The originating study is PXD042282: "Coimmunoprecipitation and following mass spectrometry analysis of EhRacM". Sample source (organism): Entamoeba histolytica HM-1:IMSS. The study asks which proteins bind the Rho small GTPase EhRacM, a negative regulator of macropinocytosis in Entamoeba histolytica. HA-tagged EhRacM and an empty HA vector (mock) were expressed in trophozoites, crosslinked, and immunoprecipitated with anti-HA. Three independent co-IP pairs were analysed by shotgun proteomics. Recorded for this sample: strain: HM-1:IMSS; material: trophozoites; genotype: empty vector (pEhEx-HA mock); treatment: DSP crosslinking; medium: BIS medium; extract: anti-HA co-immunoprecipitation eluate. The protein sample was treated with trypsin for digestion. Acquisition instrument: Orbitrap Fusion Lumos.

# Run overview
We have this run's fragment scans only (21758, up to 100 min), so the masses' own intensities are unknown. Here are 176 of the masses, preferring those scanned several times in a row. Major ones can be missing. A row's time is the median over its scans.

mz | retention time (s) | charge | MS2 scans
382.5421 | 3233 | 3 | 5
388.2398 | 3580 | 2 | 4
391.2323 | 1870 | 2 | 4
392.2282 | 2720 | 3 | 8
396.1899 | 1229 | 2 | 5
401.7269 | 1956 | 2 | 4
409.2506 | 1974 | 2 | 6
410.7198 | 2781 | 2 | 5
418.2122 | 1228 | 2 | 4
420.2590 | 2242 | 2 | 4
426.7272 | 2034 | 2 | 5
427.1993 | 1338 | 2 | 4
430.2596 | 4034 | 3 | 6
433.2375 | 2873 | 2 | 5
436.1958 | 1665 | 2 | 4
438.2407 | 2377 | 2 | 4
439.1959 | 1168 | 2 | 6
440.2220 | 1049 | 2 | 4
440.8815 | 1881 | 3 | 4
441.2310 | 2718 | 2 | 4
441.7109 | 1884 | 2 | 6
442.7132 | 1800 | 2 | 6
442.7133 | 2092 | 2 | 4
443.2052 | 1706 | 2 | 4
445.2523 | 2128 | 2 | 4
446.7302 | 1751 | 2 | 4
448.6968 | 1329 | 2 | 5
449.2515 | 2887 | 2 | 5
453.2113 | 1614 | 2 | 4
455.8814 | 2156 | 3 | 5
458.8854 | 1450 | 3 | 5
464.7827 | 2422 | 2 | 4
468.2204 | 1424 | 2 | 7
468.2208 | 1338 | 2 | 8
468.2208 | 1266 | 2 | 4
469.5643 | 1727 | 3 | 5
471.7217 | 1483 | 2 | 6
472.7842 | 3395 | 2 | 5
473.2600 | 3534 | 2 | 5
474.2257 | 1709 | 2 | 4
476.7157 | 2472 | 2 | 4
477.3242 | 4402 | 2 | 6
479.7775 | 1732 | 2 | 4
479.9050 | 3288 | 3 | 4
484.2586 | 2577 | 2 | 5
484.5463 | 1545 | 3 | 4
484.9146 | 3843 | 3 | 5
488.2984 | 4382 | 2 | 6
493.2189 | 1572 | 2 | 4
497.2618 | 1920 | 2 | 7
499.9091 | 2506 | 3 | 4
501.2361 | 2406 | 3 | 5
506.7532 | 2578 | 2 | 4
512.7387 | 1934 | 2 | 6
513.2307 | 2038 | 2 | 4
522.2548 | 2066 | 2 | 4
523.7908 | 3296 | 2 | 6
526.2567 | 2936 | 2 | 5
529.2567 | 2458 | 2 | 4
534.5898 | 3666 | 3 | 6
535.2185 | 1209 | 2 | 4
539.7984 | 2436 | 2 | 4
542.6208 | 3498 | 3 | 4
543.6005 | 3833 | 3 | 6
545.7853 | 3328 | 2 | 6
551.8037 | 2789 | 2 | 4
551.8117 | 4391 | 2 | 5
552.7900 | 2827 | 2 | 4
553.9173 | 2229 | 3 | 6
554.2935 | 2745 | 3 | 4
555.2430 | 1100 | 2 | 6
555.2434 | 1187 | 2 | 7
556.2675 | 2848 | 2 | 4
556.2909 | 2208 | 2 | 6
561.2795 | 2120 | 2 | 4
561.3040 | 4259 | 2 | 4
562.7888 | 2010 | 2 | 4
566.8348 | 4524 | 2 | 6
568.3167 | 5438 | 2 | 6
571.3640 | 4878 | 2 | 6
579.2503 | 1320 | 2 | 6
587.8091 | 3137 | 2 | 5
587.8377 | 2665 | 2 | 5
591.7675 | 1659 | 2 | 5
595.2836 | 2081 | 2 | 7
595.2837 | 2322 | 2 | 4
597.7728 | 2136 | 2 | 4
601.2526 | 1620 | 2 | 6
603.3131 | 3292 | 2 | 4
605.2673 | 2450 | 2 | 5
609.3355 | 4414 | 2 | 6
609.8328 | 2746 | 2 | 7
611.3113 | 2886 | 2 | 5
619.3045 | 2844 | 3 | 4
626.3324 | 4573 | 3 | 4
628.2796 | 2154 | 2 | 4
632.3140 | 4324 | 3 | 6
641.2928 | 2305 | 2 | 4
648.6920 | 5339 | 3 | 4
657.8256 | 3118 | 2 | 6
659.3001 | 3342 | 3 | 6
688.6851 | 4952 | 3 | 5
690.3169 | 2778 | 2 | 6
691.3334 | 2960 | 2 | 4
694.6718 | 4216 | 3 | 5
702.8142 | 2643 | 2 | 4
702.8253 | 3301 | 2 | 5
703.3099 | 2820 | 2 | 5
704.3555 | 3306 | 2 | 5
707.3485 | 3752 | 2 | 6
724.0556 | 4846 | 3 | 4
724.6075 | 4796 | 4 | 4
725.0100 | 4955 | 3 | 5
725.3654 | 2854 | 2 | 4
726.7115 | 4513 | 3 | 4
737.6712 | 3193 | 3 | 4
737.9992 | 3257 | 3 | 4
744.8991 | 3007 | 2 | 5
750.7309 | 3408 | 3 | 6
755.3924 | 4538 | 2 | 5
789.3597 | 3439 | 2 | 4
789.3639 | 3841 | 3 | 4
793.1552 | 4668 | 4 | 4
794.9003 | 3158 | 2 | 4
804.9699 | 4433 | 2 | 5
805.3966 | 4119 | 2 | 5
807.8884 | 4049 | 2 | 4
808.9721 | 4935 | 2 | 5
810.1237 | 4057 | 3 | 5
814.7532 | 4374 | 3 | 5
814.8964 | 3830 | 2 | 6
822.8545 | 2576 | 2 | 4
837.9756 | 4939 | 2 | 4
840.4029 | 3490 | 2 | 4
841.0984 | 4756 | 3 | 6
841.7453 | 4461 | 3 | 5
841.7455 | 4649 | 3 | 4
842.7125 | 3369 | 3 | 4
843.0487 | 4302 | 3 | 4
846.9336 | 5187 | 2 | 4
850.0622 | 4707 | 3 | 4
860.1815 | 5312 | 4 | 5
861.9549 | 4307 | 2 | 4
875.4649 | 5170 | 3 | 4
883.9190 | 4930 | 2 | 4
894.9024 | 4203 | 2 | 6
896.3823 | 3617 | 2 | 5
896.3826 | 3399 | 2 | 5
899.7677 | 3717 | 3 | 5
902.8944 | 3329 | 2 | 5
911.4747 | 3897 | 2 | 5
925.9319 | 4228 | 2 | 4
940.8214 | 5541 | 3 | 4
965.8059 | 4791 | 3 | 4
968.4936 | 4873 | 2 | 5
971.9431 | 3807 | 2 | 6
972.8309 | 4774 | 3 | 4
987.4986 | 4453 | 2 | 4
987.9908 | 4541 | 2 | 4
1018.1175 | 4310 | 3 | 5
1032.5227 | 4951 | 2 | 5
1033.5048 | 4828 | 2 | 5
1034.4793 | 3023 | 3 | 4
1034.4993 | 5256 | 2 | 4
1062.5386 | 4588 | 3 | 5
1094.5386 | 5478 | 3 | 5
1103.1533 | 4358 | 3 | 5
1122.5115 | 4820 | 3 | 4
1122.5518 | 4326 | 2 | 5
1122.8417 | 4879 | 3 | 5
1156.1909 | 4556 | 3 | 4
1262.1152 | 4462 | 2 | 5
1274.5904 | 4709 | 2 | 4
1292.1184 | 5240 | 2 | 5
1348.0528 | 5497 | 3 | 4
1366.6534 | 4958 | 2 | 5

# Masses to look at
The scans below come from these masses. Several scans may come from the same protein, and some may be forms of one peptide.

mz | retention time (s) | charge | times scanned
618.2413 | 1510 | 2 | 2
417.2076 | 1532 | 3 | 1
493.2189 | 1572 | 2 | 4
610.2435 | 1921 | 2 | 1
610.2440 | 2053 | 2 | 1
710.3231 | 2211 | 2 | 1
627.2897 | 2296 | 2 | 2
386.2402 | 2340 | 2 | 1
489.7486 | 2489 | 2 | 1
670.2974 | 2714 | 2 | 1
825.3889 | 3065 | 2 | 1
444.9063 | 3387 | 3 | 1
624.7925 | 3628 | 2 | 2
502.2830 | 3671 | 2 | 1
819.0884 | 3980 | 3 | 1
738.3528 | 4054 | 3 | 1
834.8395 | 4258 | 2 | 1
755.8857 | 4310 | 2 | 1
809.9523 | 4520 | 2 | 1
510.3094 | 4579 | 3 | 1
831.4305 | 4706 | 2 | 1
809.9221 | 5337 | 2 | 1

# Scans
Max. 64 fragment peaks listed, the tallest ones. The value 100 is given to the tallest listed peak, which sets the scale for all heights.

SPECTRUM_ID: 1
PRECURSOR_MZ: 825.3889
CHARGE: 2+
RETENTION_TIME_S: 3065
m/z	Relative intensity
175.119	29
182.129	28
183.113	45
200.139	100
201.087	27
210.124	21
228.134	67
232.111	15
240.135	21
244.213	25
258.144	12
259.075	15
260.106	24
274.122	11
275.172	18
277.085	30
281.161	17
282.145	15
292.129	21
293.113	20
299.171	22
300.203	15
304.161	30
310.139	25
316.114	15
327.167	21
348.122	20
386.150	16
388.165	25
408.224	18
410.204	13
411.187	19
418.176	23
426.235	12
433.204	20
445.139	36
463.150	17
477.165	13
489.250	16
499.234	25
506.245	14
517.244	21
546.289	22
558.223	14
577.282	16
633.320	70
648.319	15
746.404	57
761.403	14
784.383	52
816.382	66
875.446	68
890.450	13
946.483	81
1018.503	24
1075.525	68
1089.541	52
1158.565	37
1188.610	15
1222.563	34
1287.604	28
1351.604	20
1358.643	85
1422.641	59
Annotated peaks: 175.119: y1; 200.139: a2; 201.087: internal-AE; 210.124: b2-H2O; 228.134: b2; 259.075: internal-EM(ox)-H2O; 277.085: internal-EM(ox); 281.161: b3-H2O; 282.145: b3-NH3; 299.171: b3; 304.161: y2; 348.122: internal-AEM(ox); 410.204: b4-H2O; 411.187: b4-NH3; 433.204: y3; 477.165: internal-AEM(ox)E; 546.289: y4; 558.223: b5-NH3; 633.320: y5; 746.404: y6; 816.382: precursor-H2O²⁺; 875.446: y7; 946.483: y8; 1075.525: y9; 1158.565: y10-CH4SO; 1222.563: y10; 1287.604: y11-CH4SO; 1351.604: y11; 1358.643: y12-CH4SO; 1422.641: y12
Peptide: QVAEM(ox)EAELSIEER 99%
Source protein: 14-3-3 protein 1 (EHI_025360, P42648)

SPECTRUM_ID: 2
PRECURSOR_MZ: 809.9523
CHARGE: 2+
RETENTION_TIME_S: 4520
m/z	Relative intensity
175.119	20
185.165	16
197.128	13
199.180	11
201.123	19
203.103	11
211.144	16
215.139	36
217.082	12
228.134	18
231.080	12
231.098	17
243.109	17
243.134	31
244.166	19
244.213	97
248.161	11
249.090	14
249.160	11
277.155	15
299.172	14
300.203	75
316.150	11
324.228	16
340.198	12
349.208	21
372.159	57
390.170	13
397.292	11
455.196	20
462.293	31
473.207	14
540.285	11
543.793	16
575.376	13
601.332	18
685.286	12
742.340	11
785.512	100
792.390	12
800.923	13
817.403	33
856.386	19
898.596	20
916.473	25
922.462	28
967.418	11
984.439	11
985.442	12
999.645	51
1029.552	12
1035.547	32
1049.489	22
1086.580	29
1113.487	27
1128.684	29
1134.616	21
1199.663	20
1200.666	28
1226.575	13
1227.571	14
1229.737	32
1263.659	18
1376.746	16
Annotated peaks: 215.139: a2; 243.134: b2; 248.161: y2; 324.228: internal-LPL; 349.208: y3; 372.159: b3-H2O; 390.170: b3; 462.293: y4; 473.207: b4-H2O; 575.376: y5; 785.512: y7; 898.596: y8; 999.645: y9; 1128.684: y10; 1229.737: y11
Peptide: ELM(ox)TETLPLILTTK 99%
Source protein: Cullin, putative (EHI_148160, C4LSY6)

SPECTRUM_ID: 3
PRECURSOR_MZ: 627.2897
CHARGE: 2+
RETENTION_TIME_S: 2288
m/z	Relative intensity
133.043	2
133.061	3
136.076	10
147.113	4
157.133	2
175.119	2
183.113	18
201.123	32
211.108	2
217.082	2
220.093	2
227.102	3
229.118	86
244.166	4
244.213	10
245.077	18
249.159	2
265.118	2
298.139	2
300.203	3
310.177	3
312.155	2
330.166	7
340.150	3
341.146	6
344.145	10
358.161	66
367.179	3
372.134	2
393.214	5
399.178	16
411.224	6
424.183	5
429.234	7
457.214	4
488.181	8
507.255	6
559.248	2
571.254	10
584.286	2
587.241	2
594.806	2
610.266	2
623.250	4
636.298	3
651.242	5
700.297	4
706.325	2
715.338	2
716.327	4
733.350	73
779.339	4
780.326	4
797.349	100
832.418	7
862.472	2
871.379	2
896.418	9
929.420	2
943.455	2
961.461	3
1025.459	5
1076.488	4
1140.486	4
Annotated peaks: 136.076: Y immonium; 147.113: y1; 201.123: a2; 211.108: b2-H2O; 217.082: internal-DE-CO; 227.102: internal-PE; 229.118: b2; 245.077: internal-DE; 310.177: y2; 330.166: a3; 340.150: b3-H2O; 341.146: internal-PEN; 344.145: internal-DEV; 358.161: b3; 367.179: y6-CH4SO²⁺; 393.214: y3-CH4SO; 399.178: y6²⁺; 457.214: y3; 488.181: internal-PENM(ox); 507.255: y4-CH4SO; 571.254: y4; 636.298: y5-CH4SO; 651.242: internal-PENM(ox)Y; 700.297: y5; 733.350: y6-CH4SO; 779.339: y6-H2O; 797.349: y6; 832.418: y7-CH4SO; 896.418: y7; 961.461: y8-CH4SO; 1025.459: y8; 1076.488: y9-CH4SO; 1140.486: y9
Peptide: LDEVPENM(ox)YK 99%
Source protein: 14-3-3 protein 1 (EHI_025360, P42648)

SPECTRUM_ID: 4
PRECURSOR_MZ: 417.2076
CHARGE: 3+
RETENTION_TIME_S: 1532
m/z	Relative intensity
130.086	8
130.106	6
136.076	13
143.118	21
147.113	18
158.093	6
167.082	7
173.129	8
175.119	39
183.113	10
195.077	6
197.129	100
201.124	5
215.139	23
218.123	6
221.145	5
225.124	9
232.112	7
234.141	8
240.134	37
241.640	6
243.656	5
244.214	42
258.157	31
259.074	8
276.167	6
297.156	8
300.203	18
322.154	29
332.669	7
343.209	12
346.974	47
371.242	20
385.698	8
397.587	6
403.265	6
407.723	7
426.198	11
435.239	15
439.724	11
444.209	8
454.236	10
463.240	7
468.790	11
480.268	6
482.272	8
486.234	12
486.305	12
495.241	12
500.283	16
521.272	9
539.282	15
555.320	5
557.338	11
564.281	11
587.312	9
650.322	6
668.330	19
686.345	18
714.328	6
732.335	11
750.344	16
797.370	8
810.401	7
Annotated peaks: 158.093: y1-NH3; 175.119: y1; 215.139: a2; 218.123: y3²⁺; 225.124: b2-H2O; 258.157: y2-CH4SO; 322.154: y2; 371.242: y3-CH4SO; 407.723: y7-CH4SO²⁺; 435.239: y3; 439.724: y7²⁺; 444.209: internal-EKGE; 495.241: y8-H2O²⁺; 500.283: y4-CH4SO; 539.282: b5-H2O; 564.281: y4; 668.330: b6-H2O; 686.345: y6-CH4SO; 732.335: y6-H2O; 750.344: y6; 797.370: b7-H2O
Peptide: EIEKGEEIM(ox)R 99%
Source protein: Cullin, putative (EHI_148160, C4LSY6)

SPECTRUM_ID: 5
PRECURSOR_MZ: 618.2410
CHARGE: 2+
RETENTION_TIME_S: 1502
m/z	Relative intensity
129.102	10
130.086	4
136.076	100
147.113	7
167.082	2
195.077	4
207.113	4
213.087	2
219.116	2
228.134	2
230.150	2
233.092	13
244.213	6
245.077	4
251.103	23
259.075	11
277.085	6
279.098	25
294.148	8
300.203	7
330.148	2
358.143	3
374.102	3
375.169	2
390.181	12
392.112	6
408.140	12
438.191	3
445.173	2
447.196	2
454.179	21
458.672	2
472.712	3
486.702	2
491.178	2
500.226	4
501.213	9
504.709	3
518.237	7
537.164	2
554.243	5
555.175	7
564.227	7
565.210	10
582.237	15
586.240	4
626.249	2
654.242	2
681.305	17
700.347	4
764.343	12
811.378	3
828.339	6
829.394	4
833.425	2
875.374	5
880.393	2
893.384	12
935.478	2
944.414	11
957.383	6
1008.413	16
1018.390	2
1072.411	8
Annotated peaks: 129.102: y1-H2O; 130.086: y1-NH3; 136.076: Y immonium; 147.113: y1; 228.134: internal-VQ; 230.150: y2-CH4SO; 245.077: internal-DE; 251.103: a2; 259.075: internal-EM(ox)-H2O; 277.085: internal-EM(ox); 279.098: b2; 294.148: y2; 374.102: internal-DEM(ox)-H2O; 375.169: internal-M(ox)VQ; 390.181: y3-CH4SO; 392.112: internal-DEM(ox); 408.140: b3; 454.179: y3; 491.178: b4-CH4SO; 518.237: y4-CH4SO; 537.164: b4-H2O; 555.175: b4; 564.227: y4-H2O; 565.210: y4-NH3; 582.237: y4; 586.240: precursor-CH4SO²⁺; 626.249: a5; 654.242: b5; 681.305: y5; 764.343: y6-CH4SO; 828.339: y6; 893.384: y7-CH4SO; 957.383: y7; 1008.413: y8-CH4SO; 1072.411: y8
Peptide: YDEM(ox)VQC(cam)M(ox)K 99%
Source protein: 14-3-3 protein 1 (EHI_025360, P42648)

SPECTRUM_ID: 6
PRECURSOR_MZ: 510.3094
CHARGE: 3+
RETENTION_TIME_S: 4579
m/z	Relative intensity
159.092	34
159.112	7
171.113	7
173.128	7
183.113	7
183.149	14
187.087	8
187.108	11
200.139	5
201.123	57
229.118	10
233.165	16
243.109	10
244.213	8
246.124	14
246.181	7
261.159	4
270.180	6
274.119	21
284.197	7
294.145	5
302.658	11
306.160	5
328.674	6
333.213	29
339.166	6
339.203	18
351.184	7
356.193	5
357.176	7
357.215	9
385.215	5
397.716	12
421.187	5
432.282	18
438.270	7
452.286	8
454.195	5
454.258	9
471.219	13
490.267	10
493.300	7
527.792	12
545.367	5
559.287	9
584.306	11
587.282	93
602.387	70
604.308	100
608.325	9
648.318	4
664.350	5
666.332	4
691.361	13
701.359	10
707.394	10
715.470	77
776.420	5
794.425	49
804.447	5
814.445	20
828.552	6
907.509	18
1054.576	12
Annotated peaks: 159.112: internal-VS-CO; 171.113: internal-LG; 187.108: internal-VS; 246.181: y2; 270.180: internal-GIV; 284.197: internal-LLG; 294.145: b5-NH3²⁺; 302.658: b5²⁺; 333.213: y3; 351.184: b6²⁺; 357.215: internal-GIVS; 432.282: y4; 438.270: internal-NPLL; 490.267: b4; 545.367: y5; 587.282: b5-NH3; 602.387: y6; 604.308: b5; 701.359: b6; 715.470: y7; 814.445: b7; 828.552: y8
Peptide: KVDFNPLLGIVSVK 99%
Source protein: Cullin, putative (EHI_148160, C4LSY6)

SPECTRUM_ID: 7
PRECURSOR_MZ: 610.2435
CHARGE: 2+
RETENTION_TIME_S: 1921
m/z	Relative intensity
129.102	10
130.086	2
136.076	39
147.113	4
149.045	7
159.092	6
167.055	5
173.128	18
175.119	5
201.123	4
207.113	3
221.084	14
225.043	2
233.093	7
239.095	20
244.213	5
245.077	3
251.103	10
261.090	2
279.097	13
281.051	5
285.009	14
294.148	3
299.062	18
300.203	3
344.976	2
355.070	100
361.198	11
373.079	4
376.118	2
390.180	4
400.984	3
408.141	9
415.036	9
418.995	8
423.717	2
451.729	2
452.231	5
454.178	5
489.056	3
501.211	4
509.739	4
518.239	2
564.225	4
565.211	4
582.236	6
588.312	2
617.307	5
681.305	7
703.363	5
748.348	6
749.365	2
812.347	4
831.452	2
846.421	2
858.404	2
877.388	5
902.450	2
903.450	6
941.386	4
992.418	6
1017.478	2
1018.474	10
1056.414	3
Relative to scan 5, this peptide measures about 15.99 Da lighter. Recurring here: that scan's b2, b3, y1, y2, y3, y4 and y5. Shifted by that mass: scan 5's y6 to 812.347, y7 to 941.386, y8 to 1056.414.
Annotated peaks: 129.102: y1-H2O; 130.086: y1-NH3; 136.076: Y immonium; 147.113: y1; 251.103: a2; 261.090: b2-H2O; 279.097: b2; 294.148: y2; 376.118: internal-DEM; 390.180: y3-CH4SO; 408.141: b3; 454.178: y3; 518.239: y4-CH4SO; 564.225: y4-H2O; 565.211: y4-NH3; 582.236: y4; 617.307: y5-CH4SO; 681.305: y5; 748.348: y6-CH4SO; 812.347: y6; 877.388: y7-CH4SO; 941.386: y7; 992.418: y8-CH4SO; 1056.414: y8
Peptide: YDEMVQC(cam)M(ox)K 99%
Source protein: 14-3-3 protein 1 (EHI_025360, P42648)

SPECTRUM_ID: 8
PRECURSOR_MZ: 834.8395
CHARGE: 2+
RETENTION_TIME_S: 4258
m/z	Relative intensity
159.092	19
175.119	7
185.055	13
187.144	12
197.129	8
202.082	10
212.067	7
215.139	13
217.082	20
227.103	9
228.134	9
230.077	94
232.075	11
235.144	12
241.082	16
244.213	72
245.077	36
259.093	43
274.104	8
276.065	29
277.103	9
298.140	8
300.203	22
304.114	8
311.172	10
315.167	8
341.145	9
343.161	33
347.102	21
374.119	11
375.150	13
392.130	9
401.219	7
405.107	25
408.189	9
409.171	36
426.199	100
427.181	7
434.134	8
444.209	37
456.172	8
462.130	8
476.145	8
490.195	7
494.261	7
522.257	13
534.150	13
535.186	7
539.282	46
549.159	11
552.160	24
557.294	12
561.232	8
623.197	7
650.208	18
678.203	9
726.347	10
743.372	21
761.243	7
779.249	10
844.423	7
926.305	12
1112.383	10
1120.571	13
Annotated peaks: 159.092: W immonium; 187.144: internal-LT-CO; 197.129: internal-LT-H2O; 202.082: a2; 212.067: b2-H2O; 215.139: internal-LT; 217.082: internal-DE-CO; 228.134: internal-NL; 230.077: b2; 232.075: internal-AC(cam); 245.077: internal-DE; 259.093: y2-H2O; 274.104: internal-SDA; 276.065: internal-C(cam)D; 277.103: y2; 304.114: internal-TSD; 315.167: a3; 343.161: b3; 347.102: internal-DAC(cam); 374.119: y3-H2O; 375.150: internal-TSDA; 392.130: y3; 401.219: internal-TLW; 405.107: internal-C(cam)DE; 426.199: b4-H2O; 427.181: b4-NH3; 434.134: internal-SDAC(cam); 444.209: b4; 462.130: internal-DAC(cam)D; 476.145: internal-AC(cam)DE; 490.195: internal-WTSD; 534.150: y4-H2O; 539.282: b5-H2O; 552.160: y4; 557.294: b5; 623.197: y5; 726.347: b6-NH3; 743.372: b6; 844.423: b7; 926.305: y8; 1112.383: y9
Peptide: DNLTLWTSDAC(cam)DEE 99%
Source protein: 14-3-3 protein 1 (EHI_025360, P42648)

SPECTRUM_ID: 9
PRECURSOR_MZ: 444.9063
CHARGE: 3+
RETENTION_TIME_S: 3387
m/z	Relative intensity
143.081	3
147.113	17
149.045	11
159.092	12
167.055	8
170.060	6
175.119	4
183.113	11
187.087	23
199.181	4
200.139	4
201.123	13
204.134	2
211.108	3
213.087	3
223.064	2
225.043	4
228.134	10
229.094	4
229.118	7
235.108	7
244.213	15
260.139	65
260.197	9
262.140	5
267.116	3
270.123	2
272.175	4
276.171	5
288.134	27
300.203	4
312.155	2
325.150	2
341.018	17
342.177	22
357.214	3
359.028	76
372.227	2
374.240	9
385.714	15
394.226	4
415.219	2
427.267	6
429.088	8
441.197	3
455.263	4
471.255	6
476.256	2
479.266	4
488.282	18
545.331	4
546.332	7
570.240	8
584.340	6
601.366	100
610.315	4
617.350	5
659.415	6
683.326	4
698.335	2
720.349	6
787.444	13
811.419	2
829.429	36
Annotated peaks: 147.113: y1; 201.123: a2; 211.108: b2-H2O; 229.118: b2; 260.197: y2; 415.219: y7²⁺; 479.266: y8²⁺; 610.315: y10²⁺; 617.350: y5; 811.419: y7-H2O; 829.429: y7
Peptide: LDFKPDVEEIK 90%
Source protein: Cullin, putative (EHI_148160, C4LSY6)
Looks chimeric with: TWLNNLK, 2+, precursor 444.75. Ions: 288.134: b2; 374.240: y3; 488.282: y4; 601.366: y5; 787.444: y6

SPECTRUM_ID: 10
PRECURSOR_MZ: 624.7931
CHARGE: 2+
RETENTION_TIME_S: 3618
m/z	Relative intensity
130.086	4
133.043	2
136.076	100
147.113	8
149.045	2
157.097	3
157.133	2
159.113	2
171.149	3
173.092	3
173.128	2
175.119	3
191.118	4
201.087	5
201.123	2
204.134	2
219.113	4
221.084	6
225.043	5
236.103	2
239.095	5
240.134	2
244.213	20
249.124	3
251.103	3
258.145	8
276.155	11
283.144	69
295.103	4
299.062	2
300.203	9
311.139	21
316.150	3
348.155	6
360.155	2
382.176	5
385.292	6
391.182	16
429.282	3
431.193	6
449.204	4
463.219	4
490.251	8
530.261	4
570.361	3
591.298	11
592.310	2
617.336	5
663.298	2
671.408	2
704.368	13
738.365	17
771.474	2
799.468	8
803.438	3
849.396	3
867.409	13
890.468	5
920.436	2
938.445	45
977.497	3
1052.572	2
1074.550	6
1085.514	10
Annotated peaks: 130.086: y1-NH3; 136.076: Y immonium; 147.113: y1; 173.092: internal-AE-CO; 173.128: internal-TV-CO; 191.118: internal-FA-CO; 201.087: internal-AE; 201.123: internal-TV; 219.113: internal-FA; 249.124: internal-FT; 258.145: y2-H2O; 276.155: y2; 283.144: a2; 311.139: b2; 316.150: internal-TVD; 348.155: internal-FAE; 382.176: b3; 391.182: y3; 449.204: internal-AEFT; 463.219: internal-FTVD; 490.251: y4; 591.298: y5; 738.365: y6; 849.396: y7-H2O; 867.409: y7; 920.436: y8-H2O; 938.445: y8; 1085.514: y9
Peptide: YFAEFTVDEK 99%
Source protein: 14-3-3 protein 1 (EHI_025360, P42648)

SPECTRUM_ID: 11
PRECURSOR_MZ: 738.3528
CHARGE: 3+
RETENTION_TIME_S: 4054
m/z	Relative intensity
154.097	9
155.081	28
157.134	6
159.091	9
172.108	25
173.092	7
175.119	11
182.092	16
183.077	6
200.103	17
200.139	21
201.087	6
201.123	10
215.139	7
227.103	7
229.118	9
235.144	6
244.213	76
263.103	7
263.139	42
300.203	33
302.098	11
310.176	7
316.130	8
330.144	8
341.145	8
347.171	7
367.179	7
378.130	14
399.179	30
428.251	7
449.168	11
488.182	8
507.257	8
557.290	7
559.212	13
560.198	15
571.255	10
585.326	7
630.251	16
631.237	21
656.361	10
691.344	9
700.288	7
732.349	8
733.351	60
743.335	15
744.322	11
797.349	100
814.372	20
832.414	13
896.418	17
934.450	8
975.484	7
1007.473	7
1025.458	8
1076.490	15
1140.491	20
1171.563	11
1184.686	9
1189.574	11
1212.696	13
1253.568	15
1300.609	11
Relative to scan 3, this peptide measures about 959.47 Da heavier. Recurring here: scan 3's y2, y4, y5, y6, y6²⁺, y7, y8 and y9.
Annotated peaks: 172.108: a2; 182.092: b2-H2O; 183.077: b2-NH3; 200.103: b2; 200.139: internal-AK; 201.123: internal-LD-CO; 227.103: internal-PE; 229.118: internal-LD; 263.103: internal-FD; 302.098: internal-DDA; 310.176: y2; 330.144: b3-NH3; 341.145: internal-PEN; 347.171: b3; 367.179: y6-CH4SO²⁺; 378.130: internal-FDD; 399.179: y6²⁺; 428.251: internal-AKLD; 449.168: internal-AFDD; 488.182: internal-PENM(ox); 507.257: y4-CH4SO; 559.212: b5-H2O; 560.198: b5-NH3; 571.255: y4; 630.251: b6-H2O; 631.237: b6-NH3; 691.344: y11²⁺; 700.288: y5; 732.349: precursor-H2O³⁺; 733.351: y6-CH4SO; 743.335: b7-H2O; 744.322: b7-NH3; 797.349: y6; 814.372: b8-H2O; 832.414: y7-CH4SO; 896.418: y7; 975.484: y17-CH4SO²⁺; 1007.473: y17²⁺; 1025.458: y8; 1076.490: y9-CH4SO; 1140.491: y9; 1171.563: b11-NH3; 1189.574: y10-CH4SO; 1253.568: y10; 1300.609: b12-NH3
Peptide: QAFDDAIAKLDEVPENM(ox)YK 99%
Source protein: 14-3-3 protein 1 (EHI_025360, P42648)

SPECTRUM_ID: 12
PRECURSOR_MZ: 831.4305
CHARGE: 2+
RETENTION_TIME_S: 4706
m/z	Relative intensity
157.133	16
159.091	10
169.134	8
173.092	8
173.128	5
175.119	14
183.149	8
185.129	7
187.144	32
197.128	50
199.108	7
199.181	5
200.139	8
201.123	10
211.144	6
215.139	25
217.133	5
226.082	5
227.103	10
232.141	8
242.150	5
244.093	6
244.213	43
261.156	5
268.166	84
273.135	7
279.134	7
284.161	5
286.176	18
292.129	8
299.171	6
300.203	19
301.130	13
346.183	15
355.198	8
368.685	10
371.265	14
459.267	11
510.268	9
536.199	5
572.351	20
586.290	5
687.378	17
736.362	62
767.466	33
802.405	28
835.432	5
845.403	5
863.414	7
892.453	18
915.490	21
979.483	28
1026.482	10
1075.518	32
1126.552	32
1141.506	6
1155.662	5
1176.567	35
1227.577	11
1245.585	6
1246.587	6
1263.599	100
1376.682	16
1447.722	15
Annotated peaks: 157.133: internal-AI-CO; 173.092: internal-TA; 173.128: internal-IS-CO; 175.119: y1; 185.129: internal-AI; 187.144: a2; 197.128: b2-H2O; 201.123: internal-IS; 215.139: b2; 232.141: y2; 268.166: b3-H2O; 286.176: b3; 346.183: y3; 459.267: y4; 572.351: y5; 687.378: y6; 802.405: y7; 915.490: y8; 1075.518: y9; 1176.567: y10; 1245.585: y11-H2O; 1246.587: y11-H2O iso1; 1263.599: y11; 1376.682: y12; 1447.722: y13
Peptide: LTAISTC(cam)LDDIINGR 99%
Source protein: Cullin, putative (EHI_148160, C4LSY6)
Looks chimeric with: TIYQEDLYENVFSGVPEYTAR, 3+, precursor 832.07. Ions: 510.268: y4; 736.362: y6; 835.432: y7; 863.414: b7; 892.453: y8; 979.483: y9; 1026.482: b8; 1126.552: y10

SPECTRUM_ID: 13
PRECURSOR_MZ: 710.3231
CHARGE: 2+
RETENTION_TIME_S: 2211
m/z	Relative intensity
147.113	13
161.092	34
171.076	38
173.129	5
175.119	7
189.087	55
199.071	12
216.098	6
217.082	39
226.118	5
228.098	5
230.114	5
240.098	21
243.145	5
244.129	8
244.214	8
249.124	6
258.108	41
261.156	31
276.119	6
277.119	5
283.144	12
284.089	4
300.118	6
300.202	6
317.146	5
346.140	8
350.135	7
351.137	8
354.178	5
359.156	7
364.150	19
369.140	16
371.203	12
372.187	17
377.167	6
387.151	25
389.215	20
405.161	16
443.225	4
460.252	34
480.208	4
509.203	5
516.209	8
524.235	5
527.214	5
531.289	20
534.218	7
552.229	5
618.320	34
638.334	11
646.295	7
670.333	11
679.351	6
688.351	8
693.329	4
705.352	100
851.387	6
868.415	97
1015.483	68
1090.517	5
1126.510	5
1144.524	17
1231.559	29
Annotated peaks: 147.113: y1; 161.092: a2; 171.076: b2-H2O; 189.087: b2; 199.071: internal-SE-H2O; 217.082: internal-SE; 230.114: internal-SAA; 243.145: y2-H2O; 244.129: y2-NH3; 249.124: internal-EF-CO; 258.108: b3-H2O; 261.156: y2; 276.119: b3; 277.119: internal-EF; 317.146: internal-SSAA; 346.140: internal-SEF-H2O; 364.150: internal-SEF; 371.203: y3-H2O; 372.187: y3-NH3; 377.167: a4; 387.151: b4-H2O; 389.215: y3; 405.161: b4; 443.225: y4-NH3; 460.252: y4; 524.235: a5; 527.214: internal-SEFY; 531.289: y5; 534.218: b5-H2O; 552.229: b5; 618.320: y6; 705.352: y7; 851.387: y8-NH3; 868.415: y8; 1015.483: y9; 1126.510: y10-H2O; 1144.524: y10; 1231.559: y11
Peptide: STSEFYSSAAQNK 99%
Source protein: Cullin, putative (EHI_148160, C4LSY6)

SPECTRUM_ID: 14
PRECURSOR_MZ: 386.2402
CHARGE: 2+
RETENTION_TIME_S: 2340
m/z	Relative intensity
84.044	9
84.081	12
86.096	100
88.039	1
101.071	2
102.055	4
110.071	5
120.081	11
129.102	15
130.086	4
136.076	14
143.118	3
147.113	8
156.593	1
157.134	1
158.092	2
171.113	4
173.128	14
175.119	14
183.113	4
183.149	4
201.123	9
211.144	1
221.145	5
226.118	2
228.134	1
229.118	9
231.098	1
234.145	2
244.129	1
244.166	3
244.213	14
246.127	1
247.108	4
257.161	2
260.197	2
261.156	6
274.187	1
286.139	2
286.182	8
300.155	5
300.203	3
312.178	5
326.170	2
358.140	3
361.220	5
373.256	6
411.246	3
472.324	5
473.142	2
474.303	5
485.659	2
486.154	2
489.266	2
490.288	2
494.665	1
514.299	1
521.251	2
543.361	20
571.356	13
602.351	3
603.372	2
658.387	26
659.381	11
Annotated peaks: 86.096: L/I immonium; 88.039: D immonium; 143.118: internal-AV-CO; 158.092: y1-NH3; 171.113: internal-AV; 175.119: y1; 201.123: a2; 229.118: b2; 257.161: y2-NH3; 274.187: y2; 286.139: internal-DAV; 300.155: b3; 373.256: y3; 472.324: y4; 543.361: y5; 658.387: y6
Peptide: IDAVVVR 99%
Source protein: Cullin, putative (EHI_148160, C4LSY6)

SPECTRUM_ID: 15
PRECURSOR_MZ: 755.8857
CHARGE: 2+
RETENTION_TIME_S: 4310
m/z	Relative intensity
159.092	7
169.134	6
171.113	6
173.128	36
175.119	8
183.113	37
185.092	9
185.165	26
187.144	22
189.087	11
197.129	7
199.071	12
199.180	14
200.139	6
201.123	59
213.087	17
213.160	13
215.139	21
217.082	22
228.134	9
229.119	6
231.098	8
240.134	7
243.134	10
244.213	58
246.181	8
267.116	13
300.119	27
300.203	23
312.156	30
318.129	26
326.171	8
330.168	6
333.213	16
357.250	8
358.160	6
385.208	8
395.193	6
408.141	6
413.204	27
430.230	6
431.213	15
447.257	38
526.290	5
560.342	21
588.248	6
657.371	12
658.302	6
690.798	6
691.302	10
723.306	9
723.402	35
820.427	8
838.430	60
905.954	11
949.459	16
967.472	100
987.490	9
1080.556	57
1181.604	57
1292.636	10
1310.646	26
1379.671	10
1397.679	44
Annotated peaks: 173.128: a2; 183.113: b2-H2O; 187.144: internal-TL-CO; 189.087: internal-SE-CO; 197.129: internal-TL-H2O; 199.071: internal-SE-H2O; 200.139: internal-LN-CO; 201.123: b2; 213.087: internal-ET-H2O; 215.139: internal-TL; 217.082: internal-SE; 228.134: internal-LN; 231.098: internal-ET; 243.134: internal-LE; 246.181: y2; 300.119: internal-SET-H2O; 312.156: b3-H2O; 318.129: internal-SET; 330.168: b3; 333.213: y3; 358.160: internal-LED; 408.141: internal-EDY; 413.204: b4-H2O; 430.230: y4-NH3; 431.213: b4; 447.257: y4; 526.290: b5-H2O; 560.342: y5; 723.402: y6; 820.427: y7-H2O; 838.430: y7; 949.459: y8-H2O; 967.472: y8; 1080.556: y9; 1181.604: y10; 1292.636: y11-H2O; 1310.646: y11; 1379.671: y12-H2O; 1397.679: y12
Peptide: ISETLEDYLNSVK 99%
Source protein: Cullin, putative (EHI_148160, C4LSY6)

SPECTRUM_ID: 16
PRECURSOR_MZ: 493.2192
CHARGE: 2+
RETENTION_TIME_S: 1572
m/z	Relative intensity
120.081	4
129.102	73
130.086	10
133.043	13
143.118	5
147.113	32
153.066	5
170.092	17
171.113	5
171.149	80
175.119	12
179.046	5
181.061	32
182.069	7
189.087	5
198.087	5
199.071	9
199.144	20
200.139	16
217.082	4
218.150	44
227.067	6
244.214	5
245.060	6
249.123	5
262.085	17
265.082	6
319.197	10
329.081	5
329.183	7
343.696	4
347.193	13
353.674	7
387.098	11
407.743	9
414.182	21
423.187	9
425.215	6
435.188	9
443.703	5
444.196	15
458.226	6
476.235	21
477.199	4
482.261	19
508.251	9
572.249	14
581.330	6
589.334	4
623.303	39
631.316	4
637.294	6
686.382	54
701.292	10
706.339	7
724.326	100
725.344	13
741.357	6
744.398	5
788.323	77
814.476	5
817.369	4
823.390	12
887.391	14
Annotated peaks: 129.102: y1-H2O; 130.086: y1-NH3; 133.043: C(cam) immonium; 147.113: y1; 200.139: y2-H2O; 217.082: a2; 218.150: y2; 227.067: b2-H2O; 319.197: y3; 387.098: b3-H2O; 482.261: y4; 581.330: y5; 724.326: y6-NH3; 741.357: y6
Peptide: EDC(cam)VYTAK 98%
Source protein: 14-3-3 protein 1 (EHI_025360, P42648)

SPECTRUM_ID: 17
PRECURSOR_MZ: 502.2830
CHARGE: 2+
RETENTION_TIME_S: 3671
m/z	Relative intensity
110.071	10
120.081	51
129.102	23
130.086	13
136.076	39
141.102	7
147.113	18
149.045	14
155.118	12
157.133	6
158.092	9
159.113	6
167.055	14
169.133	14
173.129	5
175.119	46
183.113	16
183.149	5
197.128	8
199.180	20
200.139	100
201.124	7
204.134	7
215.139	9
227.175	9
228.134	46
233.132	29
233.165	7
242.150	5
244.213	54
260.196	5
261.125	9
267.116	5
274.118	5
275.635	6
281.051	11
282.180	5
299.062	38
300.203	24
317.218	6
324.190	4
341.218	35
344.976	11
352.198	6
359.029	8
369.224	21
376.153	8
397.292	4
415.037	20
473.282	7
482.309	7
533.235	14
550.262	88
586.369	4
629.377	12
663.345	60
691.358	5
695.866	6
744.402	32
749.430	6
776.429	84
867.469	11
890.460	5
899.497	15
Annotated peaks: 136.076: Y immonium; 158.092: y1-NH3; 175.119: y1; 199.180: internal-LL-CO; 200.139: a2; 227.175: internal-LL; 228.134: b2; 261.125: internal-PY; 275.635: y4²⁺; 324.190: b3-NH3; 341.218: b3; 376.153: internal-PYD; 533.235: y4-NH3; 550.262: y4; 663.345: y5; 776.429: y6
Peptide: NLLLPYDR 95%
Source protein: Cullin, putative (EHI_148160, C4LSY6)

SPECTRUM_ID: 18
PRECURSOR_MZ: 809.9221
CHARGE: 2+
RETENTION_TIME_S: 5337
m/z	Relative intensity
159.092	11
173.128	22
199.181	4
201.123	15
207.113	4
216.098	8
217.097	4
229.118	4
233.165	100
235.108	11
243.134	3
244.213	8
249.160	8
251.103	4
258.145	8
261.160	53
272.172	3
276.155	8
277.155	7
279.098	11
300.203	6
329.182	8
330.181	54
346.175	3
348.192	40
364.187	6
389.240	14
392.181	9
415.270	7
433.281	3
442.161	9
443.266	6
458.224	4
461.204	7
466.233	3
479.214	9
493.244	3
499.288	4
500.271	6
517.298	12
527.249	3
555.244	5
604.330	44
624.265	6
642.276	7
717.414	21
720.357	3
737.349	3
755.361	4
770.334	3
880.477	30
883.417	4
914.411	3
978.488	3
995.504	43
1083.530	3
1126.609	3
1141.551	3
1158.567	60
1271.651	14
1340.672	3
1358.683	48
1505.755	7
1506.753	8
Annotated peaks: 173.128: internal-SL-CO; 201.123: internal-SL; 207.113: internal-FS-CO; 216.098: internal-SQ; 217.097: internal-FS-H2O; 233.165: a2; 235.108: internal-FS; 243.134: internal-LE; 249.160: internal-LY-CO; 251.103: internal-YD-CO; 258.145: y2-H2O; 261.160: b2; 276.155: y2; 277.155: internal-LY; 279.098: internal-YD; 329.182: internal-LSQ; 330.181: b3-H2O; 346.175: internal-SLY-H2O; 348.192: b3; 364.187: internal-SLY; 389.240: y3; 392.181: internal-LYD; 442.161: internal-YDY; 443.266: b4-H2O; 458.224: internal-SQLE; 479.214: internal-SLYD; 499.288: y4-H2O; 500.271: y4-NH3; 517.298: y4; 555.244: internal-LYDY; 604.330: y5; 717.414: y6; 880.477: y7; 995.504: y8; 1141.551: y9-NH3; 1158.567: y9; 1271.651: y10; 1340.672: y11-H2O; 1358.683: y11; 1505.755: y12; 1506.753: y12 iso1
Peptide: IFSLYDYLSQLEK 99%
Source protein: Cullin, putative (EHI_148160, C4LSY6)

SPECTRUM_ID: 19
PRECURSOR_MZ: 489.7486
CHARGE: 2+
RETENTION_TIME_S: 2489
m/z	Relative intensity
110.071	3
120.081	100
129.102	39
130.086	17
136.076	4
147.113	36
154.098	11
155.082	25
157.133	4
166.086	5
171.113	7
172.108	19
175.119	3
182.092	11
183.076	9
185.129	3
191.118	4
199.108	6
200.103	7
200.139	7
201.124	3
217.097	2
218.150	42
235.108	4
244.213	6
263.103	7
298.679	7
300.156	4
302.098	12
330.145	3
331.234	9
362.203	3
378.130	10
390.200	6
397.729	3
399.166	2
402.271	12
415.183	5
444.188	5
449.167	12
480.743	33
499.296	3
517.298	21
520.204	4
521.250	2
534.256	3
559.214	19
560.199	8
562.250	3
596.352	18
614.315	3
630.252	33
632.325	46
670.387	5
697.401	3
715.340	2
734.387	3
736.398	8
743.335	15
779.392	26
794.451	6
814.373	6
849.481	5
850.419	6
Annotated peaks: 120.081: F immonium; 129.102: y1-H2O; 130.086: y1-NH3; 147.113: y1; 157.133: internal-AI-CO; 172.108: a2; 182.092: b2-H2O; 183.076: b2-NH3; 185.129: internal-AI; 200.103: b2; 200.139: y2-H2O; 201.124: y2-NH3; 218.150: y2; 235.108: internal-FD-CO; 263.103: internal-FD; 300.156: internal-DAI; 302.098: internal-DDA; 330.145: b3-NH3; 331.234: y3; 378.130: internal-FDD; 390.200: y7²⁺; 402.271: y4; 415.183: internal-DDAI; 444.188: b4-H2O; 449.167: internal-AFDD; 480.743: precursor-H2O²⁺; 517.298: y5; 559.214: b5-H2O; 560.199: b5-NH3; 614.315: y6-H2O; 630.252: b6-H2O; 632.325: y6; 743.335: b7-H2O; 779.392: y7; 814.373: b8-H2O
Peptide: QAFDDAIAK 99%
Source protein: 14-3-3 protein 1 (EHI_025360, P42648)

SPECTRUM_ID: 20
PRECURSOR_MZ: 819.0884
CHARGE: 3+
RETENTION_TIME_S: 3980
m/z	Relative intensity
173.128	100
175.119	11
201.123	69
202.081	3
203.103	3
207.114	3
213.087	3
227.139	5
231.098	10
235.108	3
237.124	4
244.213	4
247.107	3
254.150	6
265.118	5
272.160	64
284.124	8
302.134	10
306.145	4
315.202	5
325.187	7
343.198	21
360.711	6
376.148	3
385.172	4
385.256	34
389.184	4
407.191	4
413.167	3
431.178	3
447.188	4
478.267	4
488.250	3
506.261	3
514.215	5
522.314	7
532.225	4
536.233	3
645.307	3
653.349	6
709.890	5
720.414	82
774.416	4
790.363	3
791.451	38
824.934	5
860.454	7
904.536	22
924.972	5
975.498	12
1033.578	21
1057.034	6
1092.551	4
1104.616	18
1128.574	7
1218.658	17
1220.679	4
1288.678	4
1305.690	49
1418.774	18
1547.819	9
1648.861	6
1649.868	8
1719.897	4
Annotated peaks: 173.128: a2; 175.119: y1; 201.123: b2; 202.081: internal-SN; 203.103: internal-TE-CO; 207.114: internal-AY-CO; 213.087: internal-TE-H2O; 231.098: internal-TE; 235.108: internal-AY; 237.124: internal-YT-CO; 247.107: internal-YT-H2O; 254.150: b3-H2O; 265.118: internal-YT; 272.160: b3; 284.124: internal-TEA-H2O; 302.134: internal-TEA; 306.145: internal-AAY; 315.202: a4; 325.187: b4-H2O; 343.198: b4; 360.711: y6²⁺; 385.256: y3; 407.191: internal-AAYT; 431.178: internal-EATE; 478.267: a5; 488.250: b5-H2O; 506.261: b5; 522.314: y4; 653.349: y12²⁺; 709.890: y13²⁺; 720.414: y6; 774.416: y14²⁺; 791.451: y7; 824.934: y15²⁺; 860.454: y16²⁺; 904.536: y8; 924.972: y17²⁺; 975.498: y18²⁺; 1033.578: y9; 1057.034: y19²⁺; 1092.551: y20²⁺; 1104.616: y10; 1218.658: y11; 1305.690: y12; 1418.774: y13; 1547.819: y14; 1648.861: y15; 1649.868: y15 iso1; 1719.897: y16
Peptide: SLAAYTEATEISNAELAPTHPIR 99%
Source protein: 14-3-3 protein 1 (EHI_025360, P42648)

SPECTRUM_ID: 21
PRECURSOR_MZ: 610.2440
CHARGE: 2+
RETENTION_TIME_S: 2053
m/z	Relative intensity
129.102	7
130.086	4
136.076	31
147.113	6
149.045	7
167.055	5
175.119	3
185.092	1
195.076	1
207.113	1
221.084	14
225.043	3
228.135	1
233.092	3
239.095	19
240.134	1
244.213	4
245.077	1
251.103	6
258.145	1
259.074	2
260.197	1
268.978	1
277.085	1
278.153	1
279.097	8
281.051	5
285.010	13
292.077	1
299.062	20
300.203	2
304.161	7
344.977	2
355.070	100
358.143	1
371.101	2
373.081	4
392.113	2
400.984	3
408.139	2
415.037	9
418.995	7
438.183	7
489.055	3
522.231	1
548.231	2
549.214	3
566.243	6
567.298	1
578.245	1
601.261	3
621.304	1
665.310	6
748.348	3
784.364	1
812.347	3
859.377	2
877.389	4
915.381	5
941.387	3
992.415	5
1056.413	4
Same precursor as scan 7, but 2 min later. A modification may sit on another residue here, which would move the fragments between the two sites. The peaks in common include that scan's b2, b3, y1, y6, y7 and y8.
Annotated peaks: 129.102: y1-H2O; 130.086: y1-NH3; 136.076: Y immonium; 147.113: y1; 251.103: a2; 278.153: y2; 279.097: b2; 392.113: internal-DEM(ox); 408.139: b3; 438.183: y3; 548.231: y4-H2O; 549.214: y4-NH3; 566.243: y4; 578.245: precursor-CH4SO²⁺; 665.310: y5; 748.348: y6-CH4SO; 812.347: y6; 877.389: y7-CH4SO; 941.387: y7; 992.415: y8-CH4SO; 1056.413: y8
Peptide: YDEM(ox)VQC(cam)MK 99%
Source protein: 14-3-3 protein 1 (EHI_025360, P42648)

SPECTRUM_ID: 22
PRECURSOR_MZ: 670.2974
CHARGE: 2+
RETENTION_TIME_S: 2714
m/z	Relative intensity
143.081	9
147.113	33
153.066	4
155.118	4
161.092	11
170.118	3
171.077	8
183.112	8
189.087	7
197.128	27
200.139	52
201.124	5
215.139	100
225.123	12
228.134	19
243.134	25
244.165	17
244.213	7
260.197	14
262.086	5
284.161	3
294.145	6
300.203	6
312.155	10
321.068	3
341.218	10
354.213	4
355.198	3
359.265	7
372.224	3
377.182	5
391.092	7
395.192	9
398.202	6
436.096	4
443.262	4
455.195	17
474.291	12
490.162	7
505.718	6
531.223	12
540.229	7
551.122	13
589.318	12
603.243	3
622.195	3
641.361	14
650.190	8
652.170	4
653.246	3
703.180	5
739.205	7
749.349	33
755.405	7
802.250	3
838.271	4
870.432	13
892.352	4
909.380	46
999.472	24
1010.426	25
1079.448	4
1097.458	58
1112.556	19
Annotated peaks: 147.113: y1; 161.092: internal-ST-CO; 171.077: internal-ST-H2O; 183.112: internal-LS-H2O; 189.087: internal-ST; 201.124: internal-LS; 215.139: a2; 225.123: b2-H2O; 243.134: b2; 260.197: y2; 262.086: internal-TC(cam); 312.155: b3-H2O; 321.068: internal-C(cam)C(cam); 359.265: y3; 391.092: internal-C(cam)DD; 436.096: internal-C(cam)C(cam)D; 455.195: y7²⁺; 474.291: y4; 490.162: internal-C(cam)DDV; 505.718: y8²⁺; 540.229: y9-H2O²⁺; 551.122: internal-C(cam)C(cam)DD; 589.318: y5; 749.349: y6; 892.352: y7-NH3; 909.380: y7; 1010.426: y8; 1079.448: y9-H2O; 1097.458: y9
Peptide: ELSTC(cam)C(cam)DDVLK 99%
Source protein: 14-3-3 protein 1 (EHI_025360, P42648)
Looks chimeric with: NLLEDNPTAQPK, 2+, precursor 670.35. Ions: 228.134: b2; 244.165: y2; 341.218: b3; 372.224: y3; 443.262: y4; 641.361: y6; 755.405: y7; 870.432: y8; 999.472: y9; 1112.556: y10

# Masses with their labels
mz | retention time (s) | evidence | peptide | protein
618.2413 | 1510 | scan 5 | YDEM(ox)VQC(cam)M(ox)K | EHI_025360
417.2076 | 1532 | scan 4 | EIEKGEEIM(ox)R | Cullin, putative (C4LSY6)
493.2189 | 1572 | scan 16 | EDC(cam)VYTAK | EHI_025360
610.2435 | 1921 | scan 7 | YDEMVQC(cam)M(ox)K | EHI_025360
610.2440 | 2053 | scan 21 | YDEM(ox)VQC(cam)MK | EHI_025360
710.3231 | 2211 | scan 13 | STSEFYSSAAQNK | Cullin, putative (C4LSY6)
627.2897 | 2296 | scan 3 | LDEVPENM(ox)YK | EHI_025360
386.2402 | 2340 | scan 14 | IDAVVVR | Cullin, putative (C4LSY6)
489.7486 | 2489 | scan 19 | QAFDDAIAK | EHI_025360
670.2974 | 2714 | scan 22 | ELSTC(cam)C(cam)DDVLK | EHI_025360
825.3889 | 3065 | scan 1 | QVAEM(ox)EAELSIEER | EHI_025360
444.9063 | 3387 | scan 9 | LDFKPDVEEIK | Cullin, putative (C4LSY6)
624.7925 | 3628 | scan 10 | YFAEFTVDEK | EHI_025360
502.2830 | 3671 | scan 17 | NLLLPYDR | Cullin, putative (C4LSY6)
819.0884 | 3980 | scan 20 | SLAAYTEATEISNAELAPTHPIR | EHI_025360
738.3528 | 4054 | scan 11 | QAFDDAIAKLDEVPENM(ox)YK | EHI_025360
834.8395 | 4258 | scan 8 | DNLTLWTSDAC(cam)DEE | EHI_025360
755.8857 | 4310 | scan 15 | ISETLEDYLNSVK | Cullin, putative (C4LSY6)
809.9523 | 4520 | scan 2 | ELM(ox)TETLPLILTTK | Cullin, putative (C4LSY6)
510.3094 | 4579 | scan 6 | KVDFNPLLGIVSVK | Cullin, putative (C4LSY6)
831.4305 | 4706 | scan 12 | LTAISTC(cam)LDDIINGR | Cullin, putative (C4LSY6)
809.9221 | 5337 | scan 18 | IFSLYDYLSQLEK | Cullin, putative (C4LSY6)

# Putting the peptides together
- Scans 1, 3, 5, 7, 8, 10, 11, 16, 19, 20, 21 and 22: 10 peptides of 14-3-3 protein 1 (EHI_025360, P42648). These scans cover residues 5-12, 20-42, 92-102, 131-140, 148-170, 197-215 and 226-239 of its 239 residues.
- Scans 2, 4, 6, 9, 12, 13, 14, 15, 17 and 18: 10 peptides of Cullin, putative (EHI_148160, C4LSY6). These scans cover residues 33-47, 119-126, 197-222, 250-263, 323-335, 492-501, 512-525, 643-649 and 670-680 of its 706 residues.